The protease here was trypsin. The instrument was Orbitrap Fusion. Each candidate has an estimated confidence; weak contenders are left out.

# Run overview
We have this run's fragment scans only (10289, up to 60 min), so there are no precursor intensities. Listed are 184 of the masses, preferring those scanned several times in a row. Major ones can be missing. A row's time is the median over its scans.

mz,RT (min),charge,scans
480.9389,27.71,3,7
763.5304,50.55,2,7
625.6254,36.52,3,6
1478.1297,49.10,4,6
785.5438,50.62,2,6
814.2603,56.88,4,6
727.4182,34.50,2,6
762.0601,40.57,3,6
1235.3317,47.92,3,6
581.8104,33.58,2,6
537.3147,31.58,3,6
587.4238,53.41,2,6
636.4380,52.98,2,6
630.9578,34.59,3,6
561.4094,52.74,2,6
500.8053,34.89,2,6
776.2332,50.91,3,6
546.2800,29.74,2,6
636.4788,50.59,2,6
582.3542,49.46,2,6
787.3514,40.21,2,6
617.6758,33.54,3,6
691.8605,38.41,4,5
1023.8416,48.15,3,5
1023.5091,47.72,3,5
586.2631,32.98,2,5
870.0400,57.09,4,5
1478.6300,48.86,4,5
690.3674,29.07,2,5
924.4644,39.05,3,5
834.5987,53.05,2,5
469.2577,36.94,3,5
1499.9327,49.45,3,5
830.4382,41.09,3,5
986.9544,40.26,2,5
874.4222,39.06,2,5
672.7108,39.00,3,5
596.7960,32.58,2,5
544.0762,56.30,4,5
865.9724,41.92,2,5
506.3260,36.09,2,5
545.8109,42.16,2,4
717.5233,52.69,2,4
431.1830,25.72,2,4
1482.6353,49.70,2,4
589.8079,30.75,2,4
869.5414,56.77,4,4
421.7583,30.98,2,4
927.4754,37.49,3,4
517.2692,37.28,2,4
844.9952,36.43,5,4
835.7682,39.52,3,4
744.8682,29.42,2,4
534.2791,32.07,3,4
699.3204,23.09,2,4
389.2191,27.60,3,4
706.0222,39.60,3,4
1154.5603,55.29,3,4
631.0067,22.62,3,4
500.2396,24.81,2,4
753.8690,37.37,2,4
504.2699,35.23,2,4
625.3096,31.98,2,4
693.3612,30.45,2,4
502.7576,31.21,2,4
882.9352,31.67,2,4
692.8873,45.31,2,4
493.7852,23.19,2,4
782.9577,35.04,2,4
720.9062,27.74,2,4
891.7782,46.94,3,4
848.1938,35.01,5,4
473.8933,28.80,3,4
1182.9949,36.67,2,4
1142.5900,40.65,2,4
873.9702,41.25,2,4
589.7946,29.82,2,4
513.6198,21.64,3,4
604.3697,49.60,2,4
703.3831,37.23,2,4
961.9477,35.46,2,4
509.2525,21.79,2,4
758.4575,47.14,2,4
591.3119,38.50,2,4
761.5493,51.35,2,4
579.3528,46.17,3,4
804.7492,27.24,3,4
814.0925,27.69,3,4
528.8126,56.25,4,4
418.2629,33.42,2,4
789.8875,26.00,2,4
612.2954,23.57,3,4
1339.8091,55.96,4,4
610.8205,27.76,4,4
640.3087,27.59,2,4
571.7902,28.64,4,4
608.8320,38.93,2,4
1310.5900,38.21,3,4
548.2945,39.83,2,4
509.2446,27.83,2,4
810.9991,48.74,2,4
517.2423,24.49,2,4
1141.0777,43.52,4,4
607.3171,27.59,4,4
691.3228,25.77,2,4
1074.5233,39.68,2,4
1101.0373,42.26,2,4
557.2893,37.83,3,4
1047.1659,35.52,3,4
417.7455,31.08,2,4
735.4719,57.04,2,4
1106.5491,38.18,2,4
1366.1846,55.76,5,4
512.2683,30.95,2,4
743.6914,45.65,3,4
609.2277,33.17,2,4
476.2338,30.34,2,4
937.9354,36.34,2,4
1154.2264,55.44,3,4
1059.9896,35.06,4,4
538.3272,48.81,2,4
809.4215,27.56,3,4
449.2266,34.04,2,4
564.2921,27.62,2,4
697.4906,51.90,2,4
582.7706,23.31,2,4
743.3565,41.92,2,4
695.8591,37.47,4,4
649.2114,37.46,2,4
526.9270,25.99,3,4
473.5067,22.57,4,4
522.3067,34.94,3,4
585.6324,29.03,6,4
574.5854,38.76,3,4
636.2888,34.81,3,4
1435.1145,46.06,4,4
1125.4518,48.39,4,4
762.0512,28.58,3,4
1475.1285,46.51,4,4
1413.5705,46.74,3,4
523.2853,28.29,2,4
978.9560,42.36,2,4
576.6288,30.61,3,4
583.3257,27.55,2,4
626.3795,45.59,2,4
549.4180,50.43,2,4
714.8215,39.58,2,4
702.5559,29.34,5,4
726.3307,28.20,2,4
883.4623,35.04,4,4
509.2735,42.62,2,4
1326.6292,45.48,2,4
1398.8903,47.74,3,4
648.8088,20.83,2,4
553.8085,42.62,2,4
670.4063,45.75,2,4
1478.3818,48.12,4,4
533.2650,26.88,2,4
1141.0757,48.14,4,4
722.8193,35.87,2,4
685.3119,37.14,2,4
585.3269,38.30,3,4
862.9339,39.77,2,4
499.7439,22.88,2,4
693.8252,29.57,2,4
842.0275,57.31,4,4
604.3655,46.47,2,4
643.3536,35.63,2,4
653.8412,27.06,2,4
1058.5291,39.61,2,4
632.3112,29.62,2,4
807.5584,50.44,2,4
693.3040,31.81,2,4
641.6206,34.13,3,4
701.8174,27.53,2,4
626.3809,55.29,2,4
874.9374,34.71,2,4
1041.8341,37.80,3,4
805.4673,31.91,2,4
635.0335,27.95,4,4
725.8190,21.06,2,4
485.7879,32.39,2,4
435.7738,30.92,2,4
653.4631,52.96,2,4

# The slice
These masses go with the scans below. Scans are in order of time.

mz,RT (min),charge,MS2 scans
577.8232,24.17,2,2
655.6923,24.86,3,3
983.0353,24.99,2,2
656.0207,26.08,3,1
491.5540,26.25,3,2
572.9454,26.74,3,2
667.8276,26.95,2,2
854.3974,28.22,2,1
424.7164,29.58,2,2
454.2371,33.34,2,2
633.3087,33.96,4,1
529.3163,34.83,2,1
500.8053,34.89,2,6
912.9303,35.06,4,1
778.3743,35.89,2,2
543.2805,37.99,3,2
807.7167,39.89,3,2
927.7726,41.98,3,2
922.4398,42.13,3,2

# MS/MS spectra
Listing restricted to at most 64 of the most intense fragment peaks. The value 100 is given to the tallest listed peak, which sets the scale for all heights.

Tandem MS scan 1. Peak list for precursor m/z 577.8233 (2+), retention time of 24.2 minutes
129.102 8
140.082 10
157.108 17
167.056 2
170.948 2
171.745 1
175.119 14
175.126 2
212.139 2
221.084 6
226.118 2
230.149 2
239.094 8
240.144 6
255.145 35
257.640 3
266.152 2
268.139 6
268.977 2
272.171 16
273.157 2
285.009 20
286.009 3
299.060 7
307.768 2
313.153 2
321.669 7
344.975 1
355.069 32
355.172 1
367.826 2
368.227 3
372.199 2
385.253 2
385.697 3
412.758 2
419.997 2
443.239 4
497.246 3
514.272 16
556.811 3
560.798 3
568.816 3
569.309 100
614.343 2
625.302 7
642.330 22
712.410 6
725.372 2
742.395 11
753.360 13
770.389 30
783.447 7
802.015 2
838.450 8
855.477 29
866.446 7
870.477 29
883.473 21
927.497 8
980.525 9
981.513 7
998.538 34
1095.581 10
Ions assigned:
ion	m/z
y1 +R	175.119
y2 +P	272.171
y3 +L	385.253
y6 +AQQ	712.410
y7 +A	783.447
y8 +S	870.477
y9 +Q	998.538
b3 +RQS	372.199
b4 +A	443.239
b5 +A	514.272
b5^2	257.640
b6 +Q	642.330
b6^2	321.669
b7 +Q	770.389
b7^2	385.697
b8 +L	883.473
b9 +P	980.525
y1-18	157.108
y2-17	255.145
y3-17	368.227
y9-17	981.513
b2-17	268.139
b3-17	355.172
b5-17	497.246
b6-17	625.302
b6-17^2	313.153
b7-17	753.360
b8-17	866.446
a7	742.395
a8	855.477
prec-18^2	568.816
prec-17^2	569.309
Possible identities:
1. RQSAAQQLPR (high, 99%)

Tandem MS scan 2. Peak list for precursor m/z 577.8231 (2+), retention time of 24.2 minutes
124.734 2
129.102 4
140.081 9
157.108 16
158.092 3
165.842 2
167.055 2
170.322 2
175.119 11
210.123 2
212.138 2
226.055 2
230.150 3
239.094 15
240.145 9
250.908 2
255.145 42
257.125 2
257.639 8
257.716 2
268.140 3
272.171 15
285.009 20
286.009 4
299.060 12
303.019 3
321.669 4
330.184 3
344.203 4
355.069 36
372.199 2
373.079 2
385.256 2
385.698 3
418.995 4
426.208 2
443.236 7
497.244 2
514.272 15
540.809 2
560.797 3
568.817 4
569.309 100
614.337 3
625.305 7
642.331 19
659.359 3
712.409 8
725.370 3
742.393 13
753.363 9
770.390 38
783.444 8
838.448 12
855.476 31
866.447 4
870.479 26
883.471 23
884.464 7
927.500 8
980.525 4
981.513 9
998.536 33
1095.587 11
Same precursor as scan 1 and at about the same time. Recurring here: scan 1's b9, y1, y2, y3, y6, y7, y8 and y9.
Ions assigned:
ion	m/z
y1 +R	175.119
y2 +P	272.171
y3 +L	385.256
y6 +AQQ	712.409
y7 +A	783.444
y8 +S	870.479
y9 +Q	998.536
b3 +RQS	372.199
b4 +A	443.236
b5 +A	514.272
b5^2	257.639
b6 +Q	642.331
b6^2	321.669
b7 +Q	770.390
b7^2	385.698
b8 +L	883.471
b9 +P	980.525
y1-18	157.108
y1-17	158.092
y2-17	255.145
y9-17	981.513
b2-17	268.140
b4-17	426.208
b5-17	497.244
b6-17	625.305
b7-17	753.363
b8-17	866.447
a3	344.203
a6	614.337
a7	742.393
a8	855.476
prec-18^2	568.817
prec-17^2	569.309
internal QQ	257.125
Possible identities:
1. RQSAAQQLPR (high, 99%)

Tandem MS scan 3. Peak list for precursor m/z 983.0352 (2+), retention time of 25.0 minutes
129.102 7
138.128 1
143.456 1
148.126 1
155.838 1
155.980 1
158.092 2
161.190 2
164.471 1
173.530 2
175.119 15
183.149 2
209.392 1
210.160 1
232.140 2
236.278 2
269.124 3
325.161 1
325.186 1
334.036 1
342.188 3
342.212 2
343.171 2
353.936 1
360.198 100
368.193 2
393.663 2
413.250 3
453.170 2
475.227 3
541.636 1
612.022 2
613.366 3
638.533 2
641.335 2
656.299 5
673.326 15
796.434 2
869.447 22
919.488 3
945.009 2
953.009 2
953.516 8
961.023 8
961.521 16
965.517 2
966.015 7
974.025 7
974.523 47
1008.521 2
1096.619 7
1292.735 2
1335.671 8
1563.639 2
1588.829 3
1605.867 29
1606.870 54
Ions assigned:
ion	m/z
y1 +R	175.119
y2 +G	232.140
y3 +Q	360.198
y4 +D	475.227
y6 +PT	673.326
y8 +PV	869.447
y11^2 +QQR	641.335
b3 +KVN	342.212
b4 +A	413.250
b6 +TV	613.366
b10	1096.619
b12 +PV	1292.735
b15 +PTD	1605.867
y1-17	158.092
y3-18	342.188
y3-17	343.171
y6-17	656.299
y9-17	1008.521
y12-17	1335.671
b2-18	210.160
b3-17	325.186
b15-17	1588.829
prec-18^2	974.025
prec-17^2	974.523
b15 iso1	1606.870
Possible identities:
1. KVNATVAQQRPVPTDQGR (high, 99%)

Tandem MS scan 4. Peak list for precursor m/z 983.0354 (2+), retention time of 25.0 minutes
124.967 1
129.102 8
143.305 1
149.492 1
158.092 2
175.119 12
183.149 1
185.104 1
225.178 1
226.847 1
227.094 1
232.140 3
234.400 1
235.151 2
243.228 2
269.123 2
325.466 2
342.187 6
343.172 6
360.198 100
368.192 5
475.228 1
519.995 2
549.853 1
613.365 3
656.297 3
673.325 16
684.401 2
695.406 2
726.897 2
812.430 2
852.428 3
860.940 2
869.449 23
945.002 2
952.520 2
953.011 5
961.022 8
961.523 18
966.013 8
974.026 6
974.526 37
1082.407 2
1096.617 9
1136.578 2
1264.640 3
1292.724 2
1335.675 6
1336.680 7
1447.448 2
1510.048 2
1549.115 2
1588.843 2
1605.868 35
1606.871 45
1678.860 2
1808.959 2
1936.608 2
The same precursor as scan 3 and at about the same time. The peaks in common include scan 3's b10, b15, y1, y2, y3, y4, y6 and y8.
Ions assigned:
ion	m/z
y1 +R	175.119
y2 +G	232.140
y3 +Q	360.198
y4 +D	475.228
y6 +PT	673.325
y8 +PV	869.449
y15^2	812.430
b6	613.365
b7 +A	684.401
b10 +QQR	1096.617
b13^2 +PVP	695.406
b15 +TD	1605.868
y1-17	158.092
y3-18	342.187
y3-17	343.172
y6-17	656.297
y8-17	852.428
y10-17	1136.578
y11-17	1264.640
y12-17	1335.675
y16-17^2	860.940
b15-17	1588.843
prec-18^2	974.026
prec-17^2	974.526
y12-17 iso1	1336.680
b15 iso1	1606.871
Possible identities:
1. KVNATVAQQRPVPTDQGR (high, 99%)

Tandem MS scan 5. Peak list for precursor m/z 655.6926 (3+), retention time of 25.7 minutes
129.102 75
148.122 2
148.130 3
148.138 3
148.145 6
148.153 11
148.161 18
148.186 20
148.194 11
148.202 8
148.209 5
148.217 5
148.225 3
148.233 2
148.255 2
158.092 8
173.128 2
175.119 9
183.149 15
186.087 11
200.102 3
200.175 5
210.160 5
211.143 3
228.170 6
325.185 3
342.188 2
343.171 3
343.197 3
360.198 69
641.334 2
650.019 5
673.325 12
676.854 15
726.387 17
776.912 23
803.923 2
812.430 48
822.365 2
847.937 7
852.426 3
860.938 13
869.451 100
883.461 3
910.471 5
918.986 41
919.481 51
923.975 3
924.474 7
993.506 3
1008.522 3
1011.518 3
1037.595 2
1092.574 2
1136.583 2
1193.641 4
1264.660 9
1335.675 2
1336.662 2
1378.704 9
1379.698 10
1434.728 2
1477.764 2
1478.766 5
Same neutral mass as scan 3, in a different charge state. Shared peaks include scan 3's y1, y3, y6, y8 and y11^2.
Ions assigned:
ion	m/z
y1 +R	175.119
y3 +QG	360.198
y6 +PTD	673.325
y8 +PV	869.451
y11^2 +QQR	641.334
y12^2 +A	676.854
y13^2 +V	726.387
y14^2 +T	776.912
y15^2 +A	812.430
y17^2 +VN	918.986
b2 +KV	228.170
y1-17	158.092
y3-18	342.188
y3-17	343.171
y8-17	852.426
y9-17	1008.522
y10-17	1136.583
y12-17	1335.675
y15-17^2	803.923
y16-17^2	860.938
y17-17^2	910.471
b2-18	210.160
b2-17	211.143
b3-17	325.185
a2	200.175
prec-17^3	650.019
internal NA	186.087
internal AQ	200.102
internal ATVA	343.197
y17^2 iso1	919.481
Possible identities:
1. KVNATVAQQRPVPTDQGR (high, 99%)

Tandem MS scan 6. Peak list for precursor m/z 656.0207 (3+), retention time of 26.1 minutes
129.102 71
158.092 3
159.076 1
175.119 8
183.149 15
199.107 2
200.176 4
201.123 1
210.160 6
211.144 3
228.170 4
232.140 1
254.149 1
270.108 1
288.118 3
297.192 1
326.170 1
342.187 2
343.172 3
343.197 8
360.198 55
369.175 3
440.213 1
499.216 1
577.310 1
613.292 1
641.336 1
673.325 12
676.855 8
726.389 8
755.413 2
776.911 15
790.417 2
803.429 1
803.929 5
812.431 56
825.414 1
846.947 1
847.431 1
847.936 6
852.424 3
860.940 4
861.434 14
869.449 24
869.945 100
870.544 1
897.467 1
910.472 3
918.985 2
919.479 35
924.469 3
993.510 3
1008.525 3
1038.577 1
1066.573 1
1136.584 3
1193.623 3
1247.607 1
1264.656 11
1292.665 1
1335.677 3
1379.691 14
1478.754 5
Against scan 4, this peptide measures about 0.98 Da heavier. Shared peaks include scan 4's y1, y2, y3, y6, y8 and y15^2.
Ions assigned:
ion	m/z
y1 +R	175.119
y2 +G	232.140
y3 +Q	360.198
y6 +PTD	673.325
y8 +PV	869.449
y10^2 +QR	577.310
y11^2 +Q	641.336
y12^2 +A	676.855
y13^2 +V	726.389
y14^2 +T	776.911
y15^2 +A	812.431
y16^2 +N(+0.98)	869.945
y17^2 +V	919.479
b2 +KV	228.170
b3 +N(+0.98)	343.197
b15^2	803.929
y1-17	158.092
y3-18	342.187
y3-17	343.172
y8-17	852.424
y9-17	1008.525
y10-17	1136.584
y12-17	1335.677
y15-18^2	803.429
y16-18^2	860.940
y16-17^2	861.434
y17-18^2	910.472
b2-18	210.160
b2-17	211.144
b3-17	326.170
b4-17^2	199.107
a2	200.176
internal TV	201.123
internal N(+0.98)AT-18	270.108
internal N(+0.98)AT	288.118
internal PTDQG	499.216
Possible identities:
1. KVN(+0.98)ATVAQQRPVPTDQGR (high, 99%)

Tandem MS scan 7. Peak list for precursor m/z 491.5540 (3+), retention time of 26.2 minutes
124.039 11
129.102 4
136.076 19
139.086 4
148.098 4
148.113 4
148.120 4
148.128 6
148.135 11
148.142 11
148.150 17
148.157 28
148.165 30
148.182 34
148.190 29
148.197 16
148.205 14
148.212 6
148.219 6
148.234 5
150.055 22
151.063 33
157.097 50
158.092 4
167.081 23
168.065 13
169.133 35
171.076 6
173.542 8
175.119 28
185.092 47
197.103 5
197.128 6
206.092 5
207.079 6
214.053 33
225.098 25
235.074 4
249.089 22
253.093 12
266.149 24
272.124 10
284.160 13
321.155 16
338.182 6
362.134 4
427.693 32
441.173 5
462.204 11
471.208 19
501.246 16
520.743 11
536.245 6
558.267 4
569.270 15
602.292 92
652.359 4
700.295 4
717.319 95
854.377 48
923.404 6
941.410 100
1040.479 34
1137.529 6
Ions assigned:
ion	m/z
y1 +R	175.119
y2 +Y	338.182
y3 +Y	501.246
y4 +T	602.292
y5 +D	717.319
y6 +H	854.377
y6^2	427.693
y7 +S	941.410
y7^2	471.208
y8 +V	1040.479
y8^2	520.743
y9 +P	1137.529
y9^2	569.270
b2 +TM(+15.99)	249.089
y1-17	158.092
y2-17	321.155
y5-17	700.295
y7-18	923.404
y7-18^2	462.204
b2-64	185.092
b3-64	272.124
internal PV-28	169.133
internal SH-28	197.103
internal PV	197.128
internal M(+15.99)S-28	207.079
internal SH	225.098
internal M(+15.99)S	235.074
internal HD	253.093
internal SPV-18	266.149
internal SPV	284.160
internal SHDT	441.173
internal PVSHD	536.245
imm(Y)	136.076
Possible identities:
1. TM(+15.99)SPVSHDTYYR (high, 99%)

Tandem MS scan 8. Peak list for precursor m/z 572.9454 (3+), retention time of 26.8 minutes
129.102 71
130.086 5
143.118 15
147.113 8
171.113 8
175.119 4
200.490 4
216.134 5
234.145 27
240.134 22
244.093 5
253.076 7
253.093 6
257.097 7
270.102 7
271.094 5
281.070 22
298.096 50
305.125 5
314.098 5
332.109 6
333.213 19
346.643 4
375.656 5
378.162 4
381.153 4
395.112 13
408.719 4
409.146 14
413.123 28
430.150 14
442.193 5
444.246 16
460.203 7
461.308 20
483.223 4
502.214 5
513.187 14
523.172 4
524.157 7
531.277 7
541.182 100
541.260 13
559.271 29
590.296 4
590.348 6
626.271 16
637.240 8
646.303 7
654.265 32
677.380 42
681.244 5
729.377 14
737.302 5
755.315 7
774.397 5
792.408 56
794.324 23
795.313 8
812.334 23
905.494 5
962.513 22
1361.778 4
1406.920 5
Ions assigned:
ion	m/z
y1 +K	147.113
y2 +S	234.145
y3 +V	333.213
y4 +K	461.308
y5 +E	590.348
y6 +S	677.380
y7 +D	792.408
y8 +L	905.494
y9 +G	962.513
b2 +C(+57.02)H	298.096
b3 +D	413.123
b4 +Q	541.182
b4^2	271.094
b5 +L	654.265
b6 +T	755.315
b6^2	378.162
b7 +G	812.334
y1-18	129.102
y1-17	130.086
y2-18	216.134
y7-18	774.397
y8-18^2	444.246
b3-18	395.112
b4-18	523.172
b4-17	524.157
b5-17	637.240
b6-18	737.302
b7-18	794.324
b7-17	795.313
a2	270.102
a4	513.187
a5	626.271
internal GL-28	143.118
internal GL	171.113
internal DQ	244.093
internal HD	253.093
internal DSE-18	314.098
internal DSE	332.109
internal HDQ	381.153
internal DSEK	460.203
Possible identities:
1. C(+57.02)HDQLTGLDSEKVSK (high, 99%)

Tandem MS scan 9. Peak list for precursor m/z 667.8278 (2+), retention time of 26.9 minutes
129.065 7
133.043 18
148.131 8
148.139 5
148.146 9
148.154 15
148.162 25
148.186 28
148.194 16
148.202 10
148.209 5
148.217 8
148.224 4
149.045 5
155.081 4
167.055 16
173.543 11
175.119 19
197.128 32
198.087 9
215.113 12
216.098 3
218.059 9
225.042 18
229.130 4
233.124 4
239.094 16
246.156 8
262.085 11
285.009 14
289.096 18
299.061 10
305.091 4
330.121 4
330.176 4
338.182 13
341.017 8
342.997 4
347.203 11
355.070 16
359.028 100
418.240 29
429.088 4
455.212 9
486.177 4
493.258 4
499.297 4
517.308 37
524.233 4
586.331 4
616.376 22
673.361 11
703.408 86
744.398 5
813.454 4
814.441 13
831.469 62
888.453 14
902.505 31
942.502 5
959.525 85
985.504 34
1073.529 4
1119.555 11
Ions assigned:
ion	m/z
y1 +R	175.119
y2 +A	246.156
y3 +T	347.203
y4 +A	418.240
y5 +V	517.308
y6 +V	616.376
y7 +S	703.408
y8 +Q	831.469
y9 +A	902.505
y10 +G	959.525
y11 +C(+57.02)	1119.555
b2 +AG	129.065
b3 +S	216.098
y2-17	229.130
y3-17	330.176
y5-18	499.297
y8-18	813.454
y8-17	814.441
y10-17	942.502
b3-18	198.087
b6-18	486.177
internal C(+57.02)G	218.059
internal C(+57.02)GA	289.096
internal GSC(+57.02)	305.091
imm(C(cam))	133.043
Possible identities:
1. AGSC(+57.02)GAQSVVATAR (high, 99%)

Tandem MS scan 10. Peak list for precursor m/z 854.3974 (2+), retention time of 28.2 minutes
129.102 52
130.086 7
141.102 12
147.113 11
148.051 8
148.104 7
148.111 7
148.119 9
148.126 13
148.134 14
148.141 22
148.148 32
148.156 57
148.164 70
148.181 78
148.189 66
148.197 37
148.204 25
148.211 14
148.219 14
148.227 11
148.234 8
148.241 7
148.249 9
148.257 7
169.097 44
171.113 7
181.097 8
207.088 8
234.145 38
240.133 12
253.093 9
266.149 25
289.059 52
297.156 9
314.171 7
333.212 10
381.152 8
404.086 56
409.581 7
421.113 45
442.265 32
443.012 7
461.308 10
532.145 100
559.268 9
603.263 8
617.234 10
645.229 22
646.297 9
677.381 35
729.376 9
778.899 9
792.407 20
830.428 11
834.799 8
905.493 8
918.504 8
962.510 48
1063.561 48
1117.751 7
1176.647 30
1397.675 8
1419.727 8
Against scan 8, this peptide measures about 9.03 Da lighter. The peaks in common include that scan's y1, y2, y3, y4, y6, y7, y8 and y9. Shifted by that mass: that scan's b2 to 289.059, b3 to 404.086, b4 to 532.145, b5 to 645.229.
Ions assigned:
ion	m/z
y1 +K	147.113
y2 +S	234.145
y3 +V	333.212
y4 +K	461.308
y6 +SE	677.381
y7 +D	792.407
y8 +L	905.493
y9 +G	962.510
y10 +T	1063.561
y11 +L	1176.647
y13 +DQ	1419.727
y14^2 +H	778.899
b2 +C(+47.98)H	289.059
b3 +D	404.086
b4 +Q	532.145
b5 +L	645.229
y1-18	129.102
y1-17	130.086
a5	617.234
internal HDQ	381.152
Possible identities:
1. C(+47.98)HDQLTGLDSEKVSK (fairly high, 90%)

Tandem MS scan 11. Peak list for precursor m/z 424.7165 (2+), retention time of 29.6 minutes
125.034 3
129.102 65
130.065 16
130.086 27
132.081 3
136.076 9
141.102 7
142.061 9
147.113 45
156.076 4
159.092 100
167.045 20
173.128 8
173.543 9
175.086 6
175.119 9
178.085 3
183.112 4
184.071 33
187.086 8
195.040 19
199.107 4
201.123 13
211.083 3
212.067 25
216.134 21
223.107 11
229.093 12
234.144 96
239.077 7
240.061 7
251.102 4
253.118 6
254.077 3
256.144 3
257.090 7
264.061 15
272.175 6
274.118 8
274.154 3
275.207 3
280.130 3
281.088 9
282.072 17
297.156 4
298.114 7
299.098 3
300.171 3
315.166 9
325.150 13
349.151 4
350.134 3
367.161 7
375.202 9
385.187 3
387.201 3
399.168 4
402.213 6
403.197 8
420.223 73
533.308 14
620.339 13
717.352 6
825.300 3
Ions assigned:
ion	m/z
y1 +K	147.113
y2 +S	234.144
y3 +W	420.223
y4 +L	533.308
y5 +S	620.339
b2 +NN	229.093
y1-18	129.102
y1-17	130.086
y2-18	216.134
y3-18	402.213
y3-17	403.197
y6-17	717.352
b2-18	211.083
b2-17	212.067
b3-18	298.114
b3-17	299.098
internal SL-28	173.128
internal SL-18	183.112
internal SL	201.123
internal LW-28	272.175
internal WS	274.118
internal NSL-18	297.156
internal LW	300.171
internal NSL	315.166
internal SLW	387.201
imm(W)	159.092
Possible identities:
1. NNSLWSK (high, 99%)

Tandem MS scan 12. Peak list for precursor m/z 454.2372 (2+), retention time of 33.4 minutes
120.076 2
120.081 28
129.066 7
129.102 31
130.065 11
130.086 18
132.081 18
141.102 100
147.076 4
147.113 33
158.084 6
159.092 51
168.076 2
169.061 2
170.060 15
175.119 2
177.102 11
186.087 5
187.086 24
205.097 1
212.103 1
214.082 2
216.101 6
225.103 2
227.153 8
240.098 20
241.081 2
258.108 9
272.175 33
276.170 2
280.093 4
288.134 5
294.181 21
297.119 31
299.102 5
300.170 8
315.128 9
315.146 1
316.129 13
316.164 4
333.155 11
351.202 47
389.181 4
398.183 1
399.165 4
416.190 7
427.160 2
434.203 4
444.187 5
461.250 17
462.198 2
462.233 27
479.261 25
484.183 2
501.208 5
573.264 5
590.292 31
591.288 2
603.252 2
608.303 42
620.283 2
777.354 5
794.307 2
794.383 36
Ions assigned:
ion	m/z
y1 +K	147.113
y2 +F	294.181
y3 +G	351.202
y4 +Q	479.261
y5 +E	608.303
y6 +W	794.383
b2 +LW	300.170
y1-18	129.102
y1-17	130.086
y2-18	276.170
y4-18	461.250
y4-17	462.233
y5-18	590.292
y6-17	777.354
y6-17^2	389.181
a2	272.175
internal GF-28	177.102
internal QG	186.087
internal GF	205.097
internal EQ-18	240.098
internal EQ	258.108
internal WE-28	288.134
internal EQG-18	297.119
internal EQG	315.128
internal WE	316.129
internal QGF	333.155
internal WEQ	444.187
internal EQGF	462.198
internal WEQG	501.208
imm(F)	120.081
imm(W)	159.092
Possible identities:
1. LWEQGFK (high, 98%)

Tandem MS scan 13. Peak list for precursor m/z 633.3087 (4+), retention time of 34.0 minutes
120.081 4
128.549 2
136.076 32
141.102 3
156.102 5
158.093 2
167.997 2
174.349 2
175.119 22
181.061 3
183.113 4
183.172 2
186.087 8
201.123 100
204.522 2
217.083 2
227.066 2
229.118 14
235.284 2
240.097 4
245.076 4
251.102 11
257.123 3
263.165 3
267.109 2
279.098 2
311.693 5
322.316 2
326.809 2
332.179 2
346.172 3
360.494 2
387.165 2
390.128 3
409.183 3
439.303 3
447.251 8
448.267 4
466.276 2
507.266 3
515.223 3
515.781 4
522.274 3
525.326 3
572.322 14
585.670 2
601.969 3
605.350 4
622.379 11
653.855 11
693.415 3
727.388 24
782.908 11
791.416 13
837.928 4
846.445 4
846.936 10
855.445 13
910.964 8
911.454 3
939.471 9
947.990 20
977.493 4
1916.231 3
Ions assigned:
ion	m/z
y1 +R	175.119
y4 +PPR	525.326
y4^2	263.165
y5 +P	622.379
y5^2	311.693
y6 +A	693.415
y8^2 +EA	447.251
y9^2 +H	515.781
y10^2 +L	572.322
y11^2 +Y	653.855
y12^2 +F	727.388
y13^2 +Q	791.416
y14^2 +Q	855.445
y16^2 +GQ	947.990
b2 +DI	229.118
y1-17	158.093
y5-17	605.350
y9-17^2	507.266
y13-17^2	782.908
y14-18^2	846.445
y14-17^2	846.936
y15-17^2	910.964
y16-17^2	939.471
a2	201.123
internal GQ	186.087
internal ED-28	217.083
internal ED-18	227.066
internal ED	245.076
internal DY-28	251.102
internal QQ	257.123
internal HE	267.109
internal DY	279.098
internal HEAA	409.183
internal PPPR	448.267
imm(F)	120.081
imm(Y)	136.076
Possible identities:
1. DIEDYGQQQFYLHEAAPPPRR (high, 99%)

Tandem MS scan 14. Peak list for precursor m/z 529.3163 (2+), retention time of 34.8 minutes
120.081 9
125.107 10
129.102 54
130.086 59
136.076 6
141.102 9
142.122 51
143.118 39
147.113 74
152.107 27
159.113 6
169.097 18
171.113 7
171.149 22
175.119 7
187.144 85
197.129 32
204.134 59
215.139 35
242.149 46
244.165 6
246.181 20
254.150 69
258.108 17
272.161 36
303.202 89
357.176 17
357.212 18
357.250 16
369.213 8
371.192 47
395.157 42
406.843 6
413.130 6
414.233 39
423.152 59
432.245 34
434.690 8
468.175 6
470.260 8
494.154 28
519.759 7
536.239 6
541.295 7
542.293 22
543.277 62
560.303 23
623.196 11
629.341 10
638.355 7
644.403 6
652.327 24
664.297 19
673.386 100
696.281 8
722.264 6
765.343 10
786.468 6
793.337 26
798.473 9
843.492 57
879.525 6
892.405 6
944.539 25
Ions assigned:
ion	m/z
y1 +K	147.113
y2 +V	246.181
y3 +E(+57.02)	432.245
y4 +Q	560.303
y5 +L	673.386
y6 +I	786.468
y7 +G	843.492
y8 +T	944.539
b2 +LT	215.139
b3 +G	272.161
y1-18	129.102
y1-17	130.086
y3-18	414.233
y4-18	542.293
y4-17	543.277
b2-18	197.129
b3-18	254.150
a2	187.144
a3	244.165
internal GI-28	143.118
internal GI	171.113
internal LQ	242.149
internal ILQE(+57.02)	541.295
Possible identities:
1. LTGILQE(+57.02)VK (medium, 75%)

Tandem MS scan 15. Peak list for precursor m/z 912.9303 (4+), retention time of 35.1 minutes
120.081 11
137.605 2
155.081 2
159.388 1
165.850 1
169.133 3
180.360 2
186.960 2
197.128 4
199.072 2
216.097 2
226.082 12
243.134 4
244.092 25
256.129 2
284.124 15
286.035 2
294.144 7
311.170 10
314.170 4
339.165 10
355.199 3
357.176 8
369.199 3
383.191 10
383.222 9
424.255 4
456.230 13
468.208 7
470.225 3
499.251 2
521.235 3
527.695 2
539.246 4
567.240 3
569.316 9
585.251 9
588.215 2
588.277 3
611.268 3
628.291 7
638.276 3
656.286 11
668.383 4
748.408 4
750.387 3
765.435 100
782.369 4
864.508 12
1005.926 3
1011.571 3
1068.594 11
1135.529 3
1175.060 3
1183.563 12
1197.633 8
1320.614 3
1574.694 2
Ions assigned:
ion	m/z
y3 +HGR	369.199
y4 +S	456.230
y5 +I	569.316
y6 +V	668.383
y7 +P	765.435
y7^2	383.222
y8 +V	864.508
y9 +F	1011.571
y10 +G	1068.594
y11 +E	1197.633
y21^2	1183.563
b2 +EN	244.092
b3 +I	357.176
b6 +EAA	628.291
b8 +PG	782.369
y7-17	748.408
y21-17^2	1175.060
b2-18	226.082
b3-18	339.165
b4-18	468.208
b5-18	539.246
b6-17	611.268
a2	216.097
internal PG	155.081
internal VP-28	169.133
internal VP	197.128
internal IE	243.134
internal PGE	284.124
internal IEA	314.170
internal PGEV	383.191
internal PPTK	424.255
internal PGEVS	470.225
internal PGEVSD	585.251
imm(F)	120.081
Possible identities:
1. ENIEAAPGEVSDAPPTKQDDEEEEGFVPVISHGR (fairly high, 90%)

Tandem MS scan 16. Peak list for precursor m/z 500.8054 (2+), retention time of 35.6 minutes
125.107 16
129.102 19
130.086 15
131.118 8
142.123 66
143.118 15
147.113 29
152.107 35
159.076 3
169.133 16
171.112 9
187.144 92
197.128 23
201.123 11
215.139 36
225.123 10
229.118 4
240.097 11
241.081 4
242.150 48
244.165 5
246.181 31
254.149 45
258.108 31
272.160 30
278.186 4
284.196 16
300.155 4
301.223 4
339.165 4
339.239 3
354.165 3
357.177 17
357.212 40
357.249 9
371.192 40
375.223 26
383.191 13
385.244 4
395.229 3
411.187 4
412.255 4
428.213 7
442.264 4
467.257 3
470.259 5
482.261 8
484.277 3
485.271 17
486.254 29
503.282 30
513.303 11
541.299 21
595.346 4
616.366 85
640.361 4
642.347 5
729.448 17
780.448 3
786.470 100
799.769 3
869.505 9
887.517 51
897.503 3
Ions assigned:
ion	m/z
y1 +K	147.113
y2 +V	246.181
y3 +E	375.223
y4 +Q	503.282
y5 +L	616.366
y6 +I	729.448
y7 +G	786.470
y8 +T	887.517
b2 +LT	215.139
b3 +G	272.160
b4 +I	385.244
y1-18	129.102
y1-17	130.086
y3-18	357.212
y4-18	485.271
y4-17	486.254
y8-18	869.505
b2-18	197.128
b3-18	254.149
a2	187.144
a3	244.165
a4	357.249
internal GI-28	143.118
internal TG	159.076
internal GI	171.112
internal EV-28	201.123
internal EV	229.118
internal QE-18	240.097
internal LQ	242.150
internal QE	258.108
internal GIL	284.196
internal QEV-18	339.165
internal QEV	357.177
internal LQE	371.192
internal GILQ	412.255
internal LQEV	470.259
internal ILQE	484.277
Possible identities:
1. LTGILQEVK (high, 99%)

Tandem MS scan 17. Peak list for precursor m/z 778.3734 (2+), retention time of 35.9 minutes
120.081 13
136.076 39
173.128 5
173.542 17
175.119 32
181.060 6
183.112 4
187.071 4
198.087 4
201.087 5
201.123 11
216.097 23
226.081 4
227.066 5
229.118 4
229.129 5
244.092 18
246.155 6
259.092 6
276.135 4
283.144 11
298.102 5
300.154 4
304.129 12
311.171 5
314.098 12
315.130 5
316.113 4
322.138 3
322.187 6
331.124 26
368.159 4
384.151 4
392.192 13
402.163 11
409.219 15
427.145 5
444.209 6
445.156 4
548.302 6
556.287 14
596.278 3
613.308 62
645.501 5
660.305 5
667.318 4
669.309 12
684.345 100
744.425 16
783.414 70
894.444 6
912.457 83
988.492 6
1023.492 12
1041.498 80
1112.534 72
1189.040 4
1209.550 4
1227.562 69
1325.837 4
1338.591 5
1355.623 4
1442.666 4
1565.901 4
Ions assigned:
ion	m/z
y1 +R	175.119
y2 +A	246.155
y3 +Y	409.219
y4 +F	556.287
y5 +G	613.308
y6 +A	684.345
y7 +V	783.414
y8 +E	912.457
y9 +E	1041.498
y10 +A	1112.534
y11 +D	1227.562
y12 +Q	1355.623
b2 +LS	201.123
b4 +QD	444.209
y2-17	229.129
y3-17	392.192
y5-17	596.278
y6-17	667.318
y8-18	894.444
y9-18	1023.492
y11-18	1209.550
y12-17	1338.591
y12-18^2	669.309
b2-18	183.112
b3-18	311.171
a2	173.128
internal DA	187.071
internal SQ-18	198.087
internal AE	201.087
internal SQ	216.097
internal EV	229.118
internal QD	244.092
internal EE	259.092
internal AGF	276.135
internal DAE-18	298.102
internal EVA	300.154
internal QDA	315.130
internal DAE	316.113
internal SQD	331.124
internal GFY	368.159
internal SQDA	402.163
internal DAEE	445.156
imm(F)	120.081
imm(Y)	136.076
Possible identities:
1. LSQDAEEVAGFYAR (high, 99%)

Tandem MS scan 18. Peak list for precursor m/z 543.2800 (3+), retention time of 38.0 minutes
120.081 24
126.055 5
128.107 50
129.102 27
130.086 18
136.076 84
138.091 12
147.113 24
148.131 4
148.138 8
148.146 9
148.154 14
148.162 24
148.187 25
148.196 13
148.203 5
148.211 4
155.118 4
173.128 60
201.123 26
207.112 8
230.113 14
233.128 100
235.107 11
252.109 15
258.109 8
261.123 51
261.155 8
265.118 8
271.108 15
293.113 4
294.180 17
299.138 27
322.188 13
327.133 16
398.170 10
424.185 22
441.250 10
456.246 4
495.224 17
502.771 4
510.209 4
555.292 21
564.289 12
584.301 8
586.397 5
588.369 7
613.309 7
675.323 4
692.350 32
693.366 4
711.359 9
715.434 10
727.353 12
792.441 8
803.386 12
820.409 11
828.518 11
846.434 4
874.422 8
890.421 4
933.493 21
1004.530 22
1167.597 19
Ions assigned:
ion	m/z
y1 +K	147.113
y2 +F	294.180
y3 +F	441.250
y4 +N	555.292
y5 +H	692.350
y6 +Q	820.409
y7 +L	933.493
y8 +A	1004.530
y8^2	502.771
y9 +Y	1167.597
y9^2	584.301
b2 +VT	201.123
y1-18	129.102
y1-17	130.086
y5-17	675.323
y6-17	803.386
a2	173.128
internal YYA	398.170
internal PYY	424.185
internal PYYA	495.224
imm(F)	120.081
imm(Y)	136.076
Possible identities:
1. VTPYYALQHNFFK (high, 99%)

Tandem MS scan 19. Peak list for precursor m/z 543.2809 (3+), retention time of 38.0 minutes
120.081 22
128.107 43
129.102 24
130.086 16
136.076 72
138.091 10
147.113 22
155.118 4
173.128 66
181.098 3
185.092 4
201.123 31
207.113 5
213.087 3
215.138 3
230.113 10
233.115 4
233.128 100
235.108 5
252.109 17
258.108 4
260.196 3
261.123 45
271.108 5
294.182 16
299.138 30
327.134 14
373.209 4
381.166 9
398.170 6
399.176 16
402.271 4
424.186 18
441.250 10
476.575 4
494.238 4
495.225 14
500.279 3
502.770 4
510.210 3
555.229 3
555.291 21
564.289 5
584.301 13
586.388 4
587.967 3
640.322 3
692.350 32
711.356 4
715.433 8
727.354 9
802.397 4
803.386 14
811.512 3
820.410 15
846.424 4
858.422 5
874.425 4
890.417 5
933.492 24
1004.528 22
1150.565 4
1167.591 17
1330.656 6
The same precursor as scan 18 and at about the same time. The peaks in common include that scan's y4, y5, y6, y7, y8, y8^2, y9 and y9^2.
Ions assigned:
ion	m/z
y1 +K	147.113
y2 +F	294.182
y3 +F	441.250
y4 +N	555.291
y5 +H	692.350
y6 +Q	820.410
y7 +L	933.492
y8 +A	1004.528
y8^2	502.770
y9 +Y	1167.591
y9^2	584.301
y10 +Y	1330.656
y11^3 +P	476.575
b2 +VT	201.123
y1-18	129.102
y1-17	130.086
y6-17	803.386
y9-17	1150.565
a2	173.128
internal YA-28	207.113
internal PY-28	233.128
internal YA	235.108
internal HN	252.109
internal PY	261.123
internal YY-28	299.138
internal YY	327.134
internal YYA	398.170
internal HNF	399.176
internal PYY	424.186
internal PYYA	495.225
imm(F)	120.081
imm(Y)	136.076
Possible identities:
1. VTPYYALQHNFFK (high, 99%)

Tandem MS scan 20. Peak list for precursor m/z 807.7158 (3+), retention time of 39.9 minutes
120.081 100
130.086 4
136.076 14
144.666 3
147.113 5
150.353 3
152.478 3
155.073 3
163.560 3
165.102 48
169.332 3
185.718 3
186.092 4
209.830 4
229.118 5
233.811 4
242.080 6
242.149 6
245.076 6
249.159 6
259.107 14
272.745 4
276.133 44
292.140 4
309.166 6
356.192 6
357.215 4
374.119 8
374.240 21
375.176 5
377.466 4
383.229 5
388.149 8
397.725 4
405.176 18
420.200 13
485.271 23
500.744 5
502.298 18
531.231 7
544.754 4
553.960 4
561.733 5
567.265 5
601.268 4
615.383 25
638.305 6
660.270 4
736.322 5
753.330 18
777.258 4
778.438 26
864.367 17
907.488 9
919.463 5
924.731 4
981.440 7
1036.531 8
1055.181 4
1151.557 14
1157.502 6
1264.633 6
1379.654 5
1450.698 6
Ions assigned:
ion	m/z
y1 +K	147.113
y3 +NL	374.240
y4 +Q	502.298
y5 +L	615.383
y6 +Y	778.438
y7 +E	907.488
y8 +E	1036.531
y9 +D	1151.557
y10 +L	1264.633
y11 +D	1379.654
y12 +A	1450.698
b2 +FQ	276.133
b3 +E	405.176
b10	1157.502
y1-17	130.086
y3-17	357.215
y4-17	485.271
b2-17	259.107
b3-17	388.149
internal DL	229.118
internal LQ	242.149
internal DE	245.076
internal PGH	292.140
internal LQN	356.192
internal DEE	374.119
internal PGHQ	420.200
internal PGHQF	567.265
internal PGHQFA	638.305
imm(F)	120.081
imm(Y)	136.076
Possible identities:
1. FQEPGHQFADLDEEYLQNLK (high, 99%)

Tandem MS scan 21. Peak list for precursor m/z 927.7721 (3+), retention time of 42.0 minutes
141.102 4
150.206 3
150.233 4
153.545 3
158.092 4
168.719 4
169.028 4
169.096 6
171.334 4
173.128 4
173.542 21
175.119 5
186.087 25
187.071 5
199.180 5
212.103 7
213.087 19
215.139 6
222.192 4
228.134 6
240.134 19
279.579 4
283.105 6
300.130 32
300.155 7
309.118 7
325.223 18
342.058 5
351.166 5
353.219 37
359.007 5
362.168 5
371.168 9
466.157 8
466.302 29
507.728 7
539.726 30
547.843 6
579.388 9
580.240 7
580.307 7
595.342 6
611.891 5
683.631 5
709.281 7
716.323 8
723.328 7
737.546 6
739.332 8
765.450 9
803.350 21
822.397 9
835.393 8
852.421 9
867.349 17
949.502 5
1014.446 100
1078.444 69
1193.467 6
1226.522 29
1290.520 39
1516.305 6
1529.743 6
Ions assigned:
ion	m/z
y1 +R	175.119
y4 +EM(+15.99)E	580.240
y5 +E	709.281
y7 +SA	867.349
y9 +PN	1078.444
y9^2	539.726
y10 +D	1193.467
y11 +P	1290.520
b2 +AN	186.087
b3 +N	300.130
b4 +A	371.168
b8	739.332
b9 +L	852.421
y6-64	716.323
y7-64	803.350
y9-64	1014.446
y9-64^2	507.728
y11-64	1226.522
b3-17	283.105
b9-17	835.393
a2	158.092
internal PAA	240.134
internal IGE	300.155
internal PAAL	353.219
internal PAALI	466.302
internal PAALII	579.388
Possible identities:
1. ANNAEPAALIIGELNPDPNSAEEM(+15.99)ER (fairly high, 90%)

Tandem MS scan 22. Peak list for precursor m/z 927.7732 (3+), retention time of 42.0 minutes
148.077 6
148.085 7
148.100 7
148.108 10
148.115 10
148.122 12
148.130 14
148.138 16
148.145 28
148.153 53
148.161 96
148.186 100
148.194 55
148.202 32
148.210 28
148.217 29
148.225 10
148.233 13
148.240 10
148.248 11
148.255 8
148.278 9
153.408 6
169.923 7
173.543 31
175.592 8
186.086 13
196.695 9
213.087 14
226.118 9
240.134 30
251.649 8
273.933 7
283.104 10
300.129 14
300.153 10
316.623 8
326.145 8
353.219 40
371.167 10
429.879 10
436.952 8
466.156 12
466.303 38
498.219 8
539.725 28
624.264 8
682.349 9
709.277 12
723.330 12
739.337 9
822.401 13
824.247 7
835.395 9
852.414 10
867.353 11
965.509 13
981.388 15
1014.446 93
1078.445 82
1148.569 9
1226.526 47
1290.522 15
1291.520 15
The same precursor as scan 21 and at about the same time. Recurring here: scan 21's b4, b8, b9, y5, y7, y9, y9^2 and y11.
Ions assigned:
ion	m/z
y5	709.277
y7 +SA	867.353
y8 +N	981.388
y9 +P	1078.445
y9^2	539.725
y11 +PD	1290.522
b2 +AN	186.086
b3 +N	300.129
b4 +A	371.167
b8	739.337
b9 +L	852.414
b10 +I	965.509
y9-64	1014.446
y11-64	1226.526
b3-17	283.104
b9-17	835.395
y11 iso1	1291.520
Possible identities:
1. ANNAEPAALIIGELNPDPNSAEEM(+15.99)ER (fairly high, 90%)

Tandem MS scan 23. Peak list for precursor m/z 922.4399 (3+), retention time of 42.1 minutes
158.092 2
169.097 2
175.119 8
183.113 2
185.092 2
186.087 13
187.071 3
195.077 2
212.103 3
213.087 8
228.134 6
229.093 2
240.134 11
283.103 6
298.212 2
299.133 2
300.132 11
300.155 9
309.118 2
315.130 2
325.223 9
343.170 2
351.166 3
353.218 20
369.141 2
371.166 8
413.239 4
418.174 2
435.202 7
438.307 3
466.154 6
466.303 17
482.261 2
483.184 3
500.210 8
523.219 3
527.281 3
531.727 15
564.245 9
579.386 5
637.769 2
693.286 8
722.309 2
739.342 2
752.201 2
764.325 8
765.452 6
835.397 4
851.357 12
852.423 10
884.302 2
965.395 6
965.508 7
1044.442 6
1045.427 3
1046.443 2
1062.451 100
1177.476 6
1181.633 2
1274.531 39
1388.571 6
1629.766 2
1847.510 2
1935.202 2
Against scan 21, the neutral mass is about 16.00 Da lighter. Shared peaks include scan 21's b2, b3, b4, b8, b9 and y1. Shifted by that mass, divided by the ion's charge: that scan's y4 to 564.245, y5 to 693.286, y7 to 851.357, y9 to 1062.451, y9^2 to 531.727.
Ions assigned:
ion	m/z
y1 +R	175.119
y3 +ME	435.202
y4 +E	564.245
y5 +E	693.286
y6 +A	764.325
y7 +S	851.357
y8 +N	965.395
y9 +P	1062.451
y9^2	531.727
y10 +D	1177.476
y11 +P	1274.531
y11^2	637.769
y12 +N	1388.571
b2 +AN	186.087
b3 +N	300.132
b4 +A	371.166
b5 +E	500.210
b8 +PAA	739.342
b9 +L	852.423
b10 +I	965.508
y3-17	418.174
y9-18	1044.442
y9-17	1045.427
y9-17^2	523.219
b3-17	283.103
b5-17	483.184
b8-17	722.309
b9-17	835.397
a2	158.092
a4	343.170
internal PA	169.097
internal PD-28	185.092
internal GE	187.071
internal NP	212.103
internal PD	213.087
internal LN	228.134
internal NN	229.093
internal PAA	240.134
internal ALI	298.212
internal PNS	299.133
internal IGE	300.155
internal NAE	315.130
internal PAAL	353.218
internal IIGE	413.239
internal PAALI	466.303
internal PAALII	579.386
Possible identities:
1. ANNAEPAALIIGELNPDPNSAEEMER (high, 99%)

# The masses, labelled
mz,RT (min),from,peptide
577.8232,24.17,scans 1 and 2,RQSAAQQLPR
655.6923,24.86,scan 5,KVNATVAQQRPVPTDQGR
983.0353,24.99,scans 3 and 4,KVNATVAQQRPVPTDQGR
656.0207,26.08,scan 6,KVN(+0.98)ATVAQQRPVPTDQGR
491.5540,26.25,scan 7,TM(+15.99)SPVSHDTYYR
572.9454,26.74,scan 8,C(+57.02)HDQLTGLDSEKVSK
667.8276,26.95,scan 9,AGSC(+57.02)GAQSVVATAR
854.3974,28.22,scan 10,C(+47.98)HDQLTGLDSEKVSK
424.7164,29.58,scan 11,NNSLWSK
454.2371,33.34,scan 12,LWEQGFK
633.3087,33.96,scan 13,DIEDYGQQQFYLHEAAPPPRR
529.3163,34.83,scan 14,LTGILQE(+57.02)VK (uncertain)
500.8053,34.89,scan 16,LTGILQEVK
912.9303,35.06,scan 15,ENIEAAPGEVSDAPPTKQDDEEEEGFVPVISHGR
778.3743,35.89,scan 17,LSQDAEEVAGFYAR
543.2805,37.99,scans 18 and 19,VTPYYALQHNFFK
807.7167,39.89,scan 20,FQEPGHQFADLDEEYLQNLK
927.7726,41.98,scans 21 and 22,ANNAEPAALIIGELNPDPNSAEEM(+15.99)ER
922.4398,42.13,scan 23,ANNAEPAALIIGELNPDPNSAEEMER